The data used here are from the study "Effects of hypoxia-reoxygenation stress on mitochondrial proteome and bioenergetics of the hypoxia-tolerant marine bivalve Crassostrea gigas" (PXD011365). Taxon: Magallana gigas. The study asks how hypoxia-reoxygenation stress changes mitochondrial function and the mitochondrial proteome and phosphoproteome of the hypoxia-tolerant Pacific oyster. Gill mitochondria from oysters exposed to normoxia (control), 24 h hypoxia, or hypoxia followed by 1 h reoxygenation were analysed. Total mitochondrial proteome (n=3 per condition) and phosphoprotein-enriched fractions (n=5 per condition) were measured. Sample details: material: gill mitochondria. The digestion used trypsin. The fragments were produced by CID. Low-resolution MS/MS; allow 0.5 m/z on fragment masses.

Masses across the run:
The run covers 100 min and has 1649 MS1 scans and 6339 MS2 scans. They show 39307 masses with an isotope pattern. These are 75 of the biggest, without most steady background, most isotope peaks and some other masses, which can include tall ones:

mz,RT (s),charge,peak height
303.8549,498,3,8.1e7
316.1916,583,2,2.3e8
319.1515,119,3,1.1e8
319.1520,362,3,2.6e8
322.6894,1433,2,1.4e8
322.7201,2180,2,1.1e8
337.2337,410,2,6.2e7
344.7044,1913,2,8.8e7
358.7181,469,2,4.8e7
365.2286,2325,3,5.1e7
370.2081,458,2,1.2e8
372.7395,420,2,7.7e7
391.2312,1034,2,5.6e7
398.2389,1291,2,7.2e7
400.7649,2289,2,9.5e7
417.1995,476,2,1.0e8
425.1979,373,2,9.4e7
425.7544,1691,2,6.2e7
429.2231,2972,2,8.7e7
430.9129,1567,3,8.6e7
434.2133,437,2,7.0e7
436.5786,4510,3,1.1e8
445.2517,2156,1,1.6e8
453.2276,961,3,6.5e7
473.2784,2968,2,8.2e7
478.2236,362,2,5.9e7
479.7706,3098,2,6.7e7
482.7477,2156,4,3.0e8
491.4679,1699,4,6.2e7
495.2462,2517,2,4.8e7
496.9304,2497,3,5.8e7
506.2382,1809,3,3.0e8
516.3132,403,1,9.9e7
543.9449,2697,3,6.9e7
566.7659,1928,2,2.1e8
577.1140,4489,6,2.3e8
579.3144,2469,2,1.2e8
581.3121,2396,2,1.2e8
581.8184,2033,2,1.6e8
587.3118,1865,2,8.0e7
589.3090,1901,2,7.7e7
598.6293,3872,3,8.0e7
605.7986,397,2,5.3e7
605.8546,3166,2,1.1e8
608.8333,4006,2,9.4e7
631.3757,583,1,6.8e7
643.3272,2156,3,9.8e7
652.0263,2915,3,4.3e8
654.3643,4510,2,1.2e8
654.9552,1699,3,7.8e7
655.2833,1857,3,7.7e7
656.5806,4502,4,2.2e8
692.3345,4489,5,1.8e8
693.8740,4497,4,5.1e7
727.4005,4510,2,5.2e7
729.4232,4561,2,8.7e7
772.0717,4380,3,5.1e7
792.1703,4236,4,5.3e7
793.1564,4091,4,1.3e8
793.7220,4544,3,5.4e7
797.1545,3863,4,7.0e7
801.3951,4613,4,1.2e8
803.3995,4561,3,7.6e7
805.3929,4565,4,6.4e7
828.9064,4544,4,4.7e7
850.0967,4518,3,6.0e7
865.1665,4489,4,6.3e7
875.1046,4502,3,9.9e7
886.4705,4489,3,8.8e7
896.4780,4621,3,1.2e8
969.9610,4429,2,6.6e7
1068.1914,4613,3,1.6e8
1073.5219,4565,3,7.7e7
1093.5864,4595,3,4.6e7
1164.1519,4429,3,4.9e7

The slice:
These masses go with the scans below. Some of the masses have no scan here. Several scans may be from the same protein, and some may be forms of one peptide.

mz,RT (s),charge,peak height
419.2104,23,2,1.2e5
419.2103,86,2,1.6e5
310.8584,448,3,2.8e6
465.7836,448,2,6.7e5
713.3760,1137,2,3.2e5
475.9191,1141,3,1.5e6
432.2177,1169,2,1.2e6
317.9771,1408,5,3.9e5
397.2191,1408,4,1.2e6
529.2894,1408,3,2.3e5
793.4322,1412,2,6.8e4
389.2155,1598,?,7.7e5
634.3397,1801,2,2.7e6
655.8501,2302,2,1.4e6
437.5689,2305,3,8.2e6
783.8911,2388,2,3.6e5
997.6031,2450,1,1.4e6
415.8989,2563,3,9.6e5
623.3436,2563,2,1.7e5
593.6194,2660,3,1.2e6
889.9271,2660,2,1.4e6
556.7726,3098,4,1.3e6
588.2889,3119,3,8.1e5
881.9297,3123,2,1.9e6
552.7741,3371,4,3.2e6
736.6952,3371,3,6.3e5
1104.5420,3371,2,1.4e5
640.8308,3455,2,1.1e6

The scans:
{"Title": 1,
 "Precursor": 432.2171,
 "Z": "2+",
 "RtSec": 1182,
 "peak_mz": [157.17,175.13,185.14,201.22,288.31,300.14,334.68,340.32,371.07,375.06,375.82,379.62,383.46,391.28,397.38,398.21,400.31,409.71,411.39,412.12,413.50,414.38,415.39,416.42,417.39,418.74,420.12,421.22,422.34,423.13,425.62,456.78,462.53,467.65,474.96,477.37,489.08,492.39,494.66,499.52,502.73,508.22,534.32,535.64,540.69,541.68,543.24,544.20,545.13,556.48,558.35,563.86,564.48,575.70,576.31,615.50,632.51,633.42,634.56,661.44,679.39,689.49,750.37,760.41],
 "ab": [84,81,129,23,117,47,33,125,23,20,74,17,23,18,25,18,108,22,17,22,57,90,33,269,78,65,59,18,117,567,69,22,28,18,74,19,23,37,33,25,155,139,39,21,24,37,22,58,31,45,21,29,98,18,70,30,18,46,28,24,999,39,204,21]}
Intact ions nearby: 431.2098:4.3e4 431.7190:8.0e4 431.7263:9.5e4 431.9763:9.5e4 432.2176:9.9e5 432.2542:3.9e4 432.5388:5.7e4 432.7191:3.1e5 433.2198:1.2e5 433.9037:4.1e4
Fragment annotation:
y1 175.13
y2 288.31
y4 564.48
y5 679.39
y5^2 340.32
y6 750.37
b2 185.14
b3 300.14
b5 576.31
b6 689.49
y3-NH3 400.31
b5-H2O 558.35
a2 or y1-H2O 157.17
prec-H2O^2 423.13
Suggested sequence: LADM(ox)ELR
Probability correct: 0.99
From: Short-chain specific acyl-CoA dehydrogenase, mitochondrial (A0A8W8KE07, Magallana gigas)

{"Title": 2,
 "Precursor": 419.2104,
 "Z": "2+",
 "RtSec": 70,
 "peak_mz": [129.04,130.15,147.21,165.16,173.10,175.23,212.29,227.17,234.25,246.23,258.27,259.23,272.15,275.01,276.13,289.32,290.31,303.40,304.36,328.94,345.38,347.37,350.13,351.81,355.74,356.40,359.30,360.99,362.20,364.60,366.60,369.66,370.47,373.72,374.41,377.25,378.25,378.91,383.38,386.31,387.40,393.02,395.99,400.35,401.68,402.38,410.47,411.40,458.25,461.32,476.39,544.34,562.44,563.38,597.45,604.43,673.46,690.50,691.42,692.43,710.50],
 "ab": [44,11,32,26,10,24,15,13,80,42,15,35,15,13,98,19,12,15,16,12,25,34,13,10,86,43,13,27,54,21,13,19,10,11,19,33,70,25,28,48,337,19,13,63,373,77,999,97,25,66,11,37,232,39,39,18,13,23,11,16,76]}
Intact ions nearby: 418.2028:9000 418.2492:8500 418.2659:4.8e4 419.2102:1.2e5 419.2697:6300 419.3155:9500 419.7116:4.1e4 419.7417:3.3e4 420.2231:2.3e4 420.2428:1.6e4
Fragment annotation:
y1 147.21
y2 234.25
y3 362.20
y4 461.32
y5 562.44
y6 690.50
b2 276.13
b3 377.25
y5-H2O 544.34
b2-NH3 259.23
b4-H2O 458.25
prec-H2O^2 410.47
y5 iso1 563.38
Suggested sequence: M(ox)QTVQSK
Probability correct: 0.99
From: Short-chain specific acyl-CoA dehydrogenase, mitochondrial (A0A8W8KE07, Magallana gigas)

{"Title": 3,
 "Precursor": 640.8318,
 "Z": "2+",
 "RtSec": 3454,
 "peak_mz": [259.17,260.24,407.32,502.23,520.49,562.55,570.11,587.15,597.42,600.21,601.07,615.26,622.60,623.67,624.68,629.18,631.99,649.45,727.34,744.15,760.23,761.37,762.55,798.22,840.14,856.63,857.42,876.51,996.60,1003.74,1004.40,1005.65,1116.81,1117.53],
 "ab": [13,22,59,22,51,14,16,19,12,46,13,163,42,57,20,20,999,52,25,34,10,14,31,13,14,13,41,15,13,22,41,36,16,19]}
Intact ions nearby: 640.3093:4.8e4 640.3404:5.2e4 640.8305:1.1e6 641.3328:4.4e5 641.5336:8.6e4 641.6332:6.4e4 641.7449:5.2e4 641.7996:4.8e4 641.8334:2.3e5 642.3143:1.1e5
Fragment annotation:
y2 260.24
y3 407.32
y4 520.49
y5 649.45
y6 762.55
b6 761.37
b2-NH3 259.17
b4-NH3 502.23
b5-NH3 615.26
b7-NH3 857.42
b8-NH3 1004.40
prec-H2O^2 631.99
Suggested sequence: QM(ox)ENIELFLK
Probability correct: 0.99
From: Transgelin (A0A8W8LEQ3, Magallana gigas)

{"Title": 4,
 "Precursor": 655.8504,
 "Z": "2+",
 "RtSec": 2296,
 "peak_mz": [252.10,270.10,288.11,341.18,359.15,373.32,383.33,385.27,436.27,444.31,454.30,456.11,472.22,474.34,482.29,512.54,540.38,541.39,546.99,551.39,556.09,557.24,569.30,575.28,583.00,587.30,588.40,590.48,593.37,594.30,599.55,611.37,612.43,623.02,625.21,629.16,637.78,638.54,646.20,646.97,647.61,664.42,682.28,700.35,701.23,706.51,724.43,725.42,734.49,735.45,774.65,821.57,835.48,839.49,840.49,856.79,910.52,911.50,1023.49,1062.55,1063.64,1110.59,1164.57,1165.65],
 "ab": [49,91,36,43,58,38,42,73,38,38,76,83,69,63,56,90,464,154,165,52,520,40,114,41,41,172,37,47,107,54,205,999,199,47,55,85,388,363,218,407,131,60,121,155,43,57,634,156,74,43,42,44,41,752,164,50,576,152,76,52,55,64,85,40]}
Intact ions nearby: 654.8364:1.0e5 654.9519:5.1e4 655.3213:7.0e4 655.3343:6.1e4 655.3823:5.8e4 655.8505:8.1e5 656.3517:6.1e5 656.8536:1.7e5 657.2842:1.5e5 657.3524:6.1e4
Fragment annotation:
y3 385.27
y5 611.37
y6 724.43
y7 839.49
y8 910.52
y8^2 456.11
y9 1023.49
y9^2 512.54
y10 1110.59
y10^2 556.09
y11^2 599.55
b3 288.11
b5 472.22
b6 587.30
b7 700.35
b11 1164.57
y5-H2O 593.37
y6-H2O 706.51
y10-H2O^2 546.99
b3-H2O 270.10
b4-H2O 383.33
b5-H2O 454.30
b6-H2O 569.30
a4 373.32
a5 444.31
prec-H2O^2 646.97
b6 iso1 588.40
y5 iso1 612.43
b7 iso1 701.23
y6 iso1 725.42
y7 iso1 840.49
y8 iso1 911.50
b11 iso1 1165.65
Suggested sequence: LSSLADLPETHK
Probability correct: 0.99
From: Short-chain specific acyl-CoA dehydrogenase, mitochondrial (A0A8W8KE07, Magallana gigas)

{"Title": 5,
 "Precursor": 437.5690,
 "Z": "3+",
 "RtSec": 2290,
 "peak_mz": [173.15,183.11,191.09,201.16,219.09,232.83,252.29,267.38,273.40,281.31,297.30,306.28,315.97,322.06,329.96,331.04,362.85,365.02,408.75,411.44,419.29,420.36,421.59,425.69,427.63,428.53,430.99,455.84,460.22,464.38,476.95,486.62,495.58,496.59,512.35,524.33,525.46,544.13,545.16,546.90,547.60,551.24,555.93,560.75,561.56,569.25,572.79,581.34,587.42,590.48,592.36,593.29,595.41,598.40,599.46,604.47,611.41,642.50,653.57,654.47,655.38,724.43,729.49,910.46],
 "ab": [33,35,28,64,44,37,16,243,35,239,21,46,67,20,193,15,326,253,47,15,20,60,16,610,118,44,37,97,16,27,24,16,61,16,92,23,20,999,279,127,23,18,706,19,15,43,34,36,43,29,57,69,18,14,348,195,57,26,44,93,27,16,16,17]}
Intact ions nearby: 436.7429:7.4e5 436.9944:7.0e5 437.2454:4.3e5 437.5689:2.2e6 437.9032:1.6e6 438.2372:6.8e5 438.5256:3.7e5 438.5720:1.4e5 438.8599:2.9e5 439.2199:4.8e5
Same neutral mass as scan 4, in a different charge state and at about the same time. Shared peaks include scan 4's b6, y5, y6, y8, y8^2, y9^2, y10^2 and y11^2.
Fragment annotation:
y5 611.41
y6 724.43
y6^2 362.85
y7^2 420.36
y8 910.46
y8^2 455.84
y9^2 512.35
y10^2 555.93
y11^2 599.46
b2 201.16
b6 587.42
y5-H2O 593.29
y10-H2O^2 546.90
y10-H2O^3 365.02
b2-H2O 183.11
b6-H2O 569.25
a2 173.15
Suggested sequence: LSSLADLPETHK
Probability correct: 0.99
From: Short-chain specific acyl-CoA dehydrogenase, mitochondrial (A0A8W8KE07, Magallana gigas)

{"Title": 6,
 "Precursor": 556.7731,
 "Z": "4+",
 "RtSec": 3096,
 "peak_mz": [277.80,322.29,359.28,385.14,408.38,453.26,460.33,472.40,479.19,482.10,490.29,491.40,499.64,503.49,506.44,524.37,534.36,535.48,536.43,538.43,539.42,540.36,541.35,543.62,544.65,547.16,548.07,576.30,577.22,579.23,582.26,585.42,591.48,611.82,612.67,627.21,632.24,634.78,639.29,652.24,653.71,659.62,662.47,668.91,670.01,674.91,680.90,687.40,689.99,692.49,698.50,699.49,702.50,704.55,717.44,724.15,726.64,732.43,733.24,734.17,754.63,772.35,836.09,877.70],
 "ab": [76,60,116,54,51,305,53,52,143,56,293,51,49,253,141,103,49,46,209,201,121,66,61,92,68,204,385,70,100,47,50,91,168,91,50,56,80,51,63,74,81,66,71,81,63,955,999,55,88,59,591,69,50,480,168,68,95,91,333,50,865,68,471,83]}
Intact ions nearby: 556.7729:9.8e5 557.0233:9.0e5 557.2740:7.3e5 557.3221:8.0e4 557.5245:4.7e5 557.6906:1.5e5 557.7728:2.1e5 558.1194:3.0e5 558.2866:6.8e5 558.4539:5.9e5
Fragment annotation:
y2 322.29
y3 453.26
y5 717.44
y5^2 359.28
y19^3 704.55
b8 772.35
b14^2 689.99
b15^2 754.63
b15^3 503.49
b16^2 836.09
b17^3 591.48
y10-H2O^2 611.82
y18^3 or b14-H2O^2 680.90
Suggested sequence: IAGASEKDIVHSGLEYTMM(ox)R
Probability correct: 0.55
Competing matches: IAGASEKDIVHSGLEYTM(ox)MR [0.35]
From: glutamate dehydrogenase [NAD(P)(+)] (CGI_10017227, K1QRQ2, Magallana gigas)

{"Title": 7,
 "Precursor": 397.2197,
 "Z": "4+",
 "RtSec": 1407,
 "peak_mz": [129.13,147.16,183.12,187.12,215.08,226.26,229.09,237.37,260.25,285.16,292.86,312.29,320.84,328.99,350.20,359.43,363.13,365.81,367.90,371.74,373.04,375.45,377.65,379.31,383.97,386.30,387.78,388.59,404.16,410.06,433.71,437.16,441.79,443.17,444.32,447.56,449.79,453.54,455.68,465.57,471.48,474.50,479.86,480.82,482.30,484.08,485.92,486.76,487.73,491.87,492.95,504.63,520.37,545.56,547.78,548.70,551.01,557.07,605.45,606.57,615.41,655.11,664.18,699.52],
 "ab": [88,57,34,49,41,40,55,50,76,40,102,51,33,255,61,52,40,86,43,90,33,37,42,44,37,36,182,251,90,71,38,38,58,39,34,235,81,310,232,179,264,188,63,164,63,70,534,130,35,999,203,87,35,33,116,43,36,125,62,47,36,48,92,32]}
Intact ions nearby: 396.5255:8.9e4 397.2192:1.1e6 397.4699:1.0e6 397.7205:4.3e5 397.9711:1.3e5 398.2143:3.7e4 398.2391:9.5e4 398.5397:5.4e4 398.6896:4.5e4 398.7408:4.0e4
Fragment annotation:
y1 147.16
y2 260.25
y3 359.43
y4 474.50
y6 699.52
y9^2 551.01
y10^2 615.41
y11^3 453.54
y12^3 491.87
b2 229.09
b9^2 557.07
b9^3 371.74
b11^2 664.18
b12^3 480.82
y1-H2O 129.13
b9-H2O^2 547.78
Suggested sequence: LDKEHTYPKDVIK
Probability correct: 0.99
From: Short-chain specific acyl-CoA dehydrogenase, mitochondrial (A0A8W8KE07, Magallana gigas)

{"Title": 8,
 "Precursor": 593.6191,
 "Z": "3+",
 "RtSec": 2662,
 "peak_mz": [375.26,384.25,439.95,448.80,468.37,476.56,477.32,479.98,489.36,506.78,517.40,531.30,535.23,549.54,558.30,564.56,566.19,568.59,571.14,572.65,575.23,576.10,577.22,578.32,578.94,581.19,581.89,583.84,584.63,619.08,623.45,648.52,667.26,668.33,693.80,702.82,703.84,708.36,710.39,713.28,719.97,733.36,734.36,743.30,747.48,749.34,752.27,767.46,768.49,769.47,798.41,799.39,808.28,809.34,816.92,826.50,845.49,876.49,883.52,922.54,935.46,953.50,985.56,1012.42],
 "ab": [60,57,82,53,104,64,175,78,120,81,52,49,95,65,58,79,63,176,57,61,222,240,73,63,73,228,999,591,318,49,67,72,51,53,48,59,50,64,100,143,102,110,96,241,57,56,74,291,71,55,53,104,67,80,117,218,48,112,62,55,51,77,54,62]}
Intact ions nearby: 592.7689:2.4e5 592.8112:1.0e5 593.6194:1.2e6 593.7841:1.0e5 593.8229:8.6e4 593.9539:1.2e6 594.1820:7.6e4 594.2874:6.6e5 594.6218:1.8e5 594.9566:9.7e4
Fragment annotation:
y3 375.26
y5 623.45
y6 710.39
y7 767.46
y8^2 448.80
y9 953.50
y9^2 477.32
b7 826.50
b8 883.52
b9 1012.42
b9^2 506.78
b10^2 535.23
y8-H2O^2 439.95
y9-H2O^2 468.37
b6 or y13^2 713.28
b15^2 or y15-H2O^2 816.92
y7 iso1 768.49
Suggested sequence: QLLNEDIGEGSM(ox)TVEK
Probability correct: 0.99
From: Transgelin (A0A8W8LEQ3, Magallana gigas)

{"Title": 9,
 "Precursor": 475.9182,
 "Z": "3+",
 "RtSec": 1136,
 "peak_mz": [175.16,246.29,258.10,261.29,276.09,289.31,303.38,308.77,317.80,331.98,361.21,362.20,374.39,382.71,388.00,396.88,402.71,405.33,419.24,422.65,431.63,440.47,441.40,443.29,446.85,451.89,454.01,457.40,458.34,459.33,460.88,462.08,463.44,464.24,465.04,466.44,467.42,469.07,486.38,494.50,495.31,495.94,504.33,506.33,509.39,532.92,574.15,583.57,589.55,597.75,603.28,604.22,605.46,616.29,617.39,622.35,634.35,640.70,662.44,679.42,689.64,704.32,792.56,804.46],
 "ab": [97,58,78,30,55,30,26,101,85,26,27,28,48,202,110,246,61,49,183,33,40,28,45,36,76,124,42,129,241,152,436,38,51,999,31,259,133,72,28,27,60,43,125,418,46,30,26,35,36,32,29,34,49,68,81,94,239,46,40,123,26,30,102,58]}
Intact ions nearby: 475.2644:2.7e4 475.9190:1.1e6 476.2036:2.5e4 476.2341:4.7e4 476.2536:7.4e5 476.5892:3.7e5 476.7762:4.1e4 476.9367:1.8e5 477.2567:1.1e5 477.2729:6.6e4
Fragment annotation:
y2 261.29
y3 362.20
y4 419.24
y5 506.33
y6 634.35
y6^2 317.80
y7^2 374.39
y8 804.46
y8^2 402.71
b5 509.39
b6 622.35
b7 679.42
b8 792.56
b8^2 396.88
b9^2 460.88
b10^2 504.33
b11^2 532.92
y6-NH3 617.39
b8-H2O^2 388.00
b9-H2O^2 451.89
Suggested sequence: QSHGVIGLQSGTNK
Probability correct: 0.99
From: Transgelin (A0A8W8LEQ3, Magallana gigas)

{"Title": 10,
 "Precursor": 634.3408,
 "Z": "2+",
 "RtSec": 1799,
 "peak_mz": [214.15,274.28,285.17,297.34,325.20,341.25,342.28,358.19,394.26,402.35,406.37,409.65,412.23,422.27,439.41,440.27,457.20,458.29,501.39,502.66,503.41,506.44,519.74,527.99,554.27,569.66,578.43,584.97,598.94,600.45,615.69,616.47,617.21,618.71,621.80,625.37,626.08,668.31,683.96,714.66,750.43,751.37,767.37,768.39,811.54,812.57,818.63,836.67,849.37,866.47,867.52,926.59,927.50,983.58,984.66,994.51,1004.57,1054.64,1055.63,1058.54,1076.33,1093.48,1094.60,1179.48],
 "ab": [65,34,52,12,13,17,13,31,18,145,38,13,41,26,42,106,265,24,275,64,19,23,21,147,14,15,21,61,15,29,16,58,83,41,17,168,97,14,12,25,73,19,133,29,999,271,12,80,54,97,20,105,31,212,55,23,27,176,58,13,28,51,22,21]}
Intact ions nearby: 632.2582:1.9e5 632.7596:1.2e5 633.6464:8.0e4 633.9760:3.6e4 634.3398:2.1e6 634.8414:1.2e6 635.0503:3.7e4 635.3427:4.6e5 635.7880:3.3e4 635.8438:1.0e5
Fragment annotation:
y2 274.28
y3 402.35
y4 501.39
y5 600.45
y7 811.54
y7^2 406.37
y8 926.59
y9 983.58
y10 1054.64
y10^2 527.99
y11^2 584.97
b2 214.15
b3 285.17
b5 457.20
b6 554.27
b7 668.31
b8 767.37
b9 866.47
b10 994.51
b11 1093.48
b4-NH3 325.20
b5-NH3 440.27
b8-NH3 750.43
b9-NH3 849.37
prec-H2O^2 625.37
b5 iso1 458.29
b8-NH3 iso1 751.37
b8 iso1 768.39
y7 iso1 812.57
b9 iso1 867.52
y8 iso1 927.50
y9 iso1 984.66
y10 iso1 1055.63
b11 iso1 1094.60
Suggested sequence: VNAGDPNVVQVR
Probability correct: 0.99
From: Putative beta-D-xylosidase 5 (CGI_10017858, K1QYF0, Magallana gigas)

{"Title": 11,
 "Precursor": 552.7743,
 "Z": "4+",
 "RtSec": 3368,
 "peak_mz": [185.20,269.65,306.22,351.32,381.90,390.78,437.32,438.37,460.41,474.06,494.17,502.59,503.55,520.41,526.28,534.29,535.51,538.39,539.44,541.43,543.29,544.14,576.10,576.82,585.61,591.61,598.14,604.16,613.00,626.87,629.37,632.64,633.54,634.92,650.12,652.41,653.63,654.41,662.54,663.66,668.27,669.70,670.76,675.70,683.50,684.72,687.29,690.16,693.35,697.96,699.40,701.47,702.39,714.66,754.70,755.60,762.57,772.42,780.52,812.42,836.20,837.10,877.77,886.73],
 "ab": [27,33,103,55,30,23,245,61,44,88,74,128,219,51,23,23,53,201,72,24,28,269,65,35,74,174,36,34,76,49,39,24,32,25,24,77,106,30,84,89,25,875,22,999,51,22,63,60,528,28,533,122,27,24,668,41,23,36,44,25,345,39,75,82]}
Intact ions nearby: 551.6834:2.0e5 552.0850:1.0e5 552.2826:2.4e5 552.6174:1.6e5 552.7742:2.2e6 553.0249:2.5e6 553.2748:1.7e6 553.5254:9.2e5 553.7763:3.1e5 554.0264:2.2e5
Fragment annotation:
y2 306.22
y3 437.32
y4 538.39
y5 701.47
y10^2 613.00
y11^2 662.54
y18^3 675.70
y19^3 699.40
b2 185.20
b8 772.42
b13^2 633.54
b14^2 690.16
b15^2 754.70
b15^3 503.55
b16^2 836.20
b17^2 886.73
b17^3 591.61
y6-H2O 812.42
y11-H2O^2 653.63
y3 iso1 438.37
y4 iso1 539.44
y5 iso1 702.39
Suggested sequence: IAGASEKDIVHSGLEYTMMR
Probability correct: 0.99
From: glutamate dehydrogenase [NAD(P)(+)] (CGI_10017227, K1QRQ2, Magallana gigas)

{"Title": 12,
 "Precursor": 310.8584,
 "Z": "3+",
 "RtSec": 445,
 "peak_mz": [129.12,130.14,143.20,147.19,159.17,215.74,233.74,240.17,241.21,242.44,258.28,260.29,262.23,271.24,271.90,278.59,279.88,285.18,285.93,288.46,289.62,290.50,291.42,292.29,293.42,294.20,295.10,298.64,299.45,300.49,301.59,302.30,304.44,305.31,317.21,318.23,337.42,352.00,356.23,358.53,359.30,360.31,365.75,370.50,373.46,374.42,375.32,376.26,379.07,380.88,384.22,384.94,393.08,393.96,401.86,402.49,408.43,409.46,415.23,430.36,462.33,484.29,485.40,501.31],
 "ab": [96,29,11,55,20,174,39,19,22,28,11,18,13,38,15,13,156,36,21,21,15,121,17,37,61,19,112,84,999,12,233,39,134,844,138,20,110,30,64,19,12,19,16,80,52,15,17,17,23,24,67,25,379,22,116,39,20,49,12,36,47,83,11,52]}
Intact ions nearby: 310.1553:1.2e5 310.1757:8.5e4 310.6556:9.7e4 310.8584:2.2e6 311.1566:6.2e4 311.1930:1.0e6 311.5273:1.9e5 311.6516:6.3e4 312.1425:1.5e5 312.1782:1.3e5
Fragment annotation:
y1 147.19
y3 317.21
y4 430.36
y4^2 215.74
y5^2 279.88
y6^2 337.42
y7^2 401.86
b4 501.31
b7^2 393.08
y1-H2O 129.12
prec-H2O^3 305.31
Suggested sequence: KEDKLGIK
Probability correct: 0.99
From: Short-chain specific acyl-CoA dehydrogenase, mitochondrial (A0A8W8KE07, Magallana gigas)

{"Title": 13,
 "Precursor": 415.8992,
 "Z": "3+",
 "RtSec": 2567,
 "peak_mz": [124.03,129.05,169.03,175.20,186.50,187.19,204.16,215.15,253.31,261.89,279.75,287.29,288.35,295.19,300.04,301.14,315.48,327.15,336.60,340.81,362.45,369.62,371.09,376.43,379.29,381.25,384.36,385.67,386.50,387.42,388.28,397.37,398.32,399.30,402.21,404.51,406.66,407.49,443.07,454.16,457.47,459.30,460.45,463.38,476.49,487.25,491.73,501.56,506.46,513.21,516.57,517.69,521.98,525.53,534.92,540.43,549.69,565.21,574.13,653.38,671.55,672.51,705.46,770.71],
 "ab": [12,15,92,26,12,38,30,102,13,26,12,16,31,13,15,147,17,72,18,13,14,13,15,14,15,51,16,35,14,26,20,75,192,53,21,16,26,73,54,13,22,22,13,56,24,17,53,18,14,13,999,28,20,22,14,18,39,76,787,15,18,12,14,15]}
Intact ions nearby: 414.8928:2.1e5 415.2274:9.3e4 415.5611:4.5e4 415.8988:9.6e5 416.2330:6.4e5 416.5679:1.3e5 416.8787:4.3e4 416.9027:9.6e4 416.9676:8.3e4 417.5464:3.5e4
Fragment annotation:
y2 204.16
y7^2 385.67
y9^2 516.57
y10^2 574.13
b2 215.15
b8^2 457.47
b4-NH3 459.30
Suggested sequence: VDFNVPLKEGK
Probability correct: 0.99
From: Phosphoglycerate kinase (A0A8W8L3H8, Magallana gigas)

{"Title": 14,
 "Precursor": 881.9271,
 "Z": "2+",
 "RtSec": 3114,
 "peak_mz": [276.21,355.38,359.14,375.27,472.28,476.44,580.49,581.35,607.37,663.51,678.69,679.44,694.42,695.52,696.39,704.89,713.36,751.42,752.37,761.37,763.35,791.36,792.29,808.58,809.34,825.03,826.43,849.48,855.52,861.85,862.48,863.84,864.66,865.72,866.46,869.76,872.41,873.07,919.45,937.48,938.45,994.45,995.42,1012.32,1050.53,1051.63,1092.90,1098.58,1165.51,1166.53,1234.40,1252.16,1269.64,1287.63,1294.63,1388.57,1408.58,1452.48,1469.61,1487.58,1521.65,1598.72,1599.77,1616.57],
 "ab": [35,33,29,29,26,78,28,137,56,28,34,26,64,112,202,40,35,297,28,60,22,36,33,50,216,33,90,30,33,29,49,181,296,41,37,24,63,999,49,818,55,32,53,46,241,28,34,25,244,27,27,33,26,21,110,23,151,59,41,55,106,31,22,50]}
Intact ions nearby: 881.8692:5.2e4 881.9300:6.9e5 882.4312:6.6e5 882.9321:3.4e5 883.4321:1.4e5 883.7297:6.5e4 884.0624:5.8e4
Against scan 8, the neutral mass is about 16.00 Da lighter. Shared peaks include scan 8's b7 and y3. Moved by the same mass: that scan's y5 to 607.37, y6 to 694.42, y7 to 751.42, y9 to 937.48.
Fragment annotation:
y2 276.21
y3 375.27
y4 476.44
y5 607.37
y6 694.42
y7 751.42
y9 937.48
y10 1050.53
y11 1165.51
y12 1294.63
y13 1408.58
y13^2 704.89
y14 1521.65
y14^2 761.37
b3 355.38
b6 713.36
b7 826.43
b12 1287.63
b13 1388.57
b14 1487.58
y8-H2O 862.48
y9-H2O 919.45
b5-NH3 581.35
b6-NH3 696.39
b7-H2O 808.58
b7-NH3 809.34
b8-NH3 866.46
b9-H2O 994.45
b9-NH3 995.42
b12-H2O 1269.64
b15-H2O 1598.72
a8 855.52
prec-H2O^2 873.07
y7 iso1 752.37
y9 iso1 938.45
y11 iso1 1166.53
Suggested sequence: QLLNEDIGEGSMTVEK
Probability correct: 0.99
From: Transgelin (A0A8W8LEQ3, Magallana gigas)

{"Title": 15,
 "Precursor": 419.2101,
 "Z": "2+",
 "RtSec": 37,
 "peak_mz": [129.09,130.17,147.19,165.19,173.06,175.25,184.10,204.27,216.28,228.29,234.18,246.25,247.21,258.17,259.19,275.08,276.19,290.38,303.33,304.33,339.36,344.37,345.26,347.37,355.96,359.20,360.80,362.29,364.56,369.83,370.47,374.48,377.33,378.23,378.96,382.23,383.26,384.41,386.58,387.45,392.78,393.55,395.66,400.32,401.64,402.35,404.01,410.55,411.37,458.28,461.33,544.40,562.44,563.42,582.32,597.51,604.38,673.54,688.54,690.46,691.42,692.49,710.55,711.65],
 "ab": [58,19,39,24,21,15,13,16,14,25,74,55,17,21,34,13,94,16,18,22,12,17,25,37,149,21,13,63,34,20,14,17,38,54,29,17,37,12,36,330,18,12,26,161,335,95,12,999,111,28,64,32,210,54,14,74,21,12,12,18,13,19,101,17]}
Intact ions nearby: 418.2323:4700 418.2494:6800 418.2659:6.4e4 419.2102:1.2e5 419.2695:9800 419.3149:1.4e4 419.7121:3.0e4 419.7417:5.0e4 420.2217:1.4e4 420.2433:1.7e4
Same precursor as scan 2. Recurring here: scan 2's b2, b3, y1, y2, y3, y4 and y5.
Fragment annotation:
y1 147.19
y2 234.18
y3 362.29
y4 461.33
y5 562.44
b2 276.19
b3 377.33
b5 604.38
y1-H2O 129.09
y3-NH3 345.26
y5-H2O 544.40
b2-H2O 258.17
b2-NH3 259.19
b3-H2O 359.20
b4-H2O 458.28
prec-H2O^2 410.55
y5 iso1 563.42
Suggested sequence: M(ox)QTVQSK
Probability correct: 0.99
From: Short-chain specific acyl-CoA dehydrogenase, mitochondrial (A0A8W8KE07, Magallana gigas)

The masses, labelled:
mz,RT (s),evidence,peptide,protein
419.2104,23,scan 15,M(ox)QTVQSK,"Short-chain specific acyl-CoA dehydrogenase, mitochondrial (A0A8W8KE07)"
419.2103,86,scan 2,M(ox)QTVQSK,"Short-chain specific acyl-CoA dehydrogenase, mitochondrial (A0A8W8KE07)"
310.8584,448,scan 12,KEDKLGIK,"Short-chain specific acyl-CoA dehydrogenase, mitochondrial (A0A8W8KE07)"
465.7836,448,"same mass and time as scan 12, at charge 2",KEDKLGIK,"Short-chain specific acyl-CoA dehydrogenase, mitochondrial (A0A8W8KE07)"
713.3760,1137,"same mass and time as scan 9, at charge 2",QSHGVIGLQSGTNK,Transgelin (A0A8W8LEQ3)
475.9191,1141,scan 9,QSHGVIGLQSGTNK,Transgelin (A0A8W8LEQ3)
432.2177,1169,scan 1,LADM(ox)ELR,"Short-chain specific acyl-CoA dehydrogenase, mitochondrial (A0A8W8KE07)"
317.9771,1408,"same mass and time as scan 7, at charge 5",LDKEHTYPKDVIK,"Short-chain specific acyl-CoA dehydrogenase, mitochondrial (A0A8W8KE07)"
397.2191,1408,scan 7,LDKEHTYPKDVIK,"Short-chain specific acyl-CoA dehydrogenase, mitochondrial (A0A8W8KE07)"
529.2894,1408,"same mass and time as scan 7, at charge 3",LDKEHTYPKDVIK,"Short-chain specific acyl-CoA dehydrogenase, mitochondrial (A0A8W8KE07)"
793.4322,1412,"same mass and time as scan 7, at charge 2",LDKEHTYPKDVIK,"Short-chain specific acyl-CoA dehydrogenase, mitochondrial (A0A8W8KE07)"
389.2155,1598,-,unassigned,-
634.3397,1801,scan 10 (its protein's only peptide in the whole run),VNAGDPNVVQVR,Putative beta-D-xylosidase 5 (K1QYF0) (rests on one peptide)
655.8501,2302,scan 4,LSSLADLPETHK,"Short-chain specific acyl-CoA dehydrogenase, mitochondrial (A0A8W8KE07)"
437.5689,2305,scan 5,LSSLADLPETHK,"Short-chain specific acyl-CoA dehydrogenase, mitochondrial (A0A8W8KE07)"
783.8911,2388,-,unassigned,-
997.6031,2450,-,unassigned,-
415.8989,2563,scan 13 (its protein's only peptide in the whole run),VDFNVPLKEGK,Phosphoglycerate kinase (A0A8W8L3H8) (rests on one peptide)
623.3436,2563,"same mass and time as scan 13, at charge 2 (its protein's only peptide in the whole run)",VDFNVPLKEGK,Phosphoglycerate kinase (A0A8W8L3H8) (rests on one peptide)
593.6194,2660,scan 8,QLLNEDIGEGSM(ox)TVEK,Transgelin (A0A8W8LEQ3)
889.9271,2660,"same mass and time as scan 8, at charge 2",QLLNEDIGEGSM(ox)TVEK,Transgelin (A0A8W8LEQ3)
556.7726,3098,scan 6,IAGASEKDIVHSGLEYTMM(ox)R (site uncertain),glutamate dehydrogenase [NAD(P)(+)] (K1QRQ2)
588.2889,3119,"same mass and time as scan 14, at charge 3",QLLNEDIGEGSMTVEK,Transgelin (A0A8W8LEQ3)
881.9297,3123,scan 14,QLLNEDIGEGSMTVEK,Transgelin (A0A8W8LEQ3)
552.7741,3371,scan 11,IAGASEKDIVHSGLEYTMMR,glutamate dehydrogenase [NAD(P)(+)] (K1QRQ2)
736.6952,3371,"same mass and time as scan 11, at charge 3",IAGASEKDIVHSGLEYTMMR,glutamate dehydrogenase [NAD(P)(+)] (K1QRQ2)
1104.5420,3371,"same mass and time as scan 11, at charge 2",IAGASEKDIVHSGLEYTMMR,glutamate dehydrogenase [NAD(P)(+)] (K1QRQ2)
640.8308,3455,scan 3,QM(ox)ENIELFLK,Transgelin (A0A8W8LEQ3)

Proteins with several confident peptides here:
- Scans 1, 2, 4, 5, 7, 12 and 15: 5 peptides of Short-chain specific acyl-CoA dehydrogenase, mitochondrial (A0A8W8KE07, Magallana gigas). These scans cover residues 46-57, 78-90, 245-252 and 325-338 of its 431 residues.
- Scans 3, 8, 9 and 14: 3 peptides of Transgelin (A0A8W8LEQ3, Magallana gigas). These scans cover residues 53-68, 110-119 and 186-199 of its 408 residues.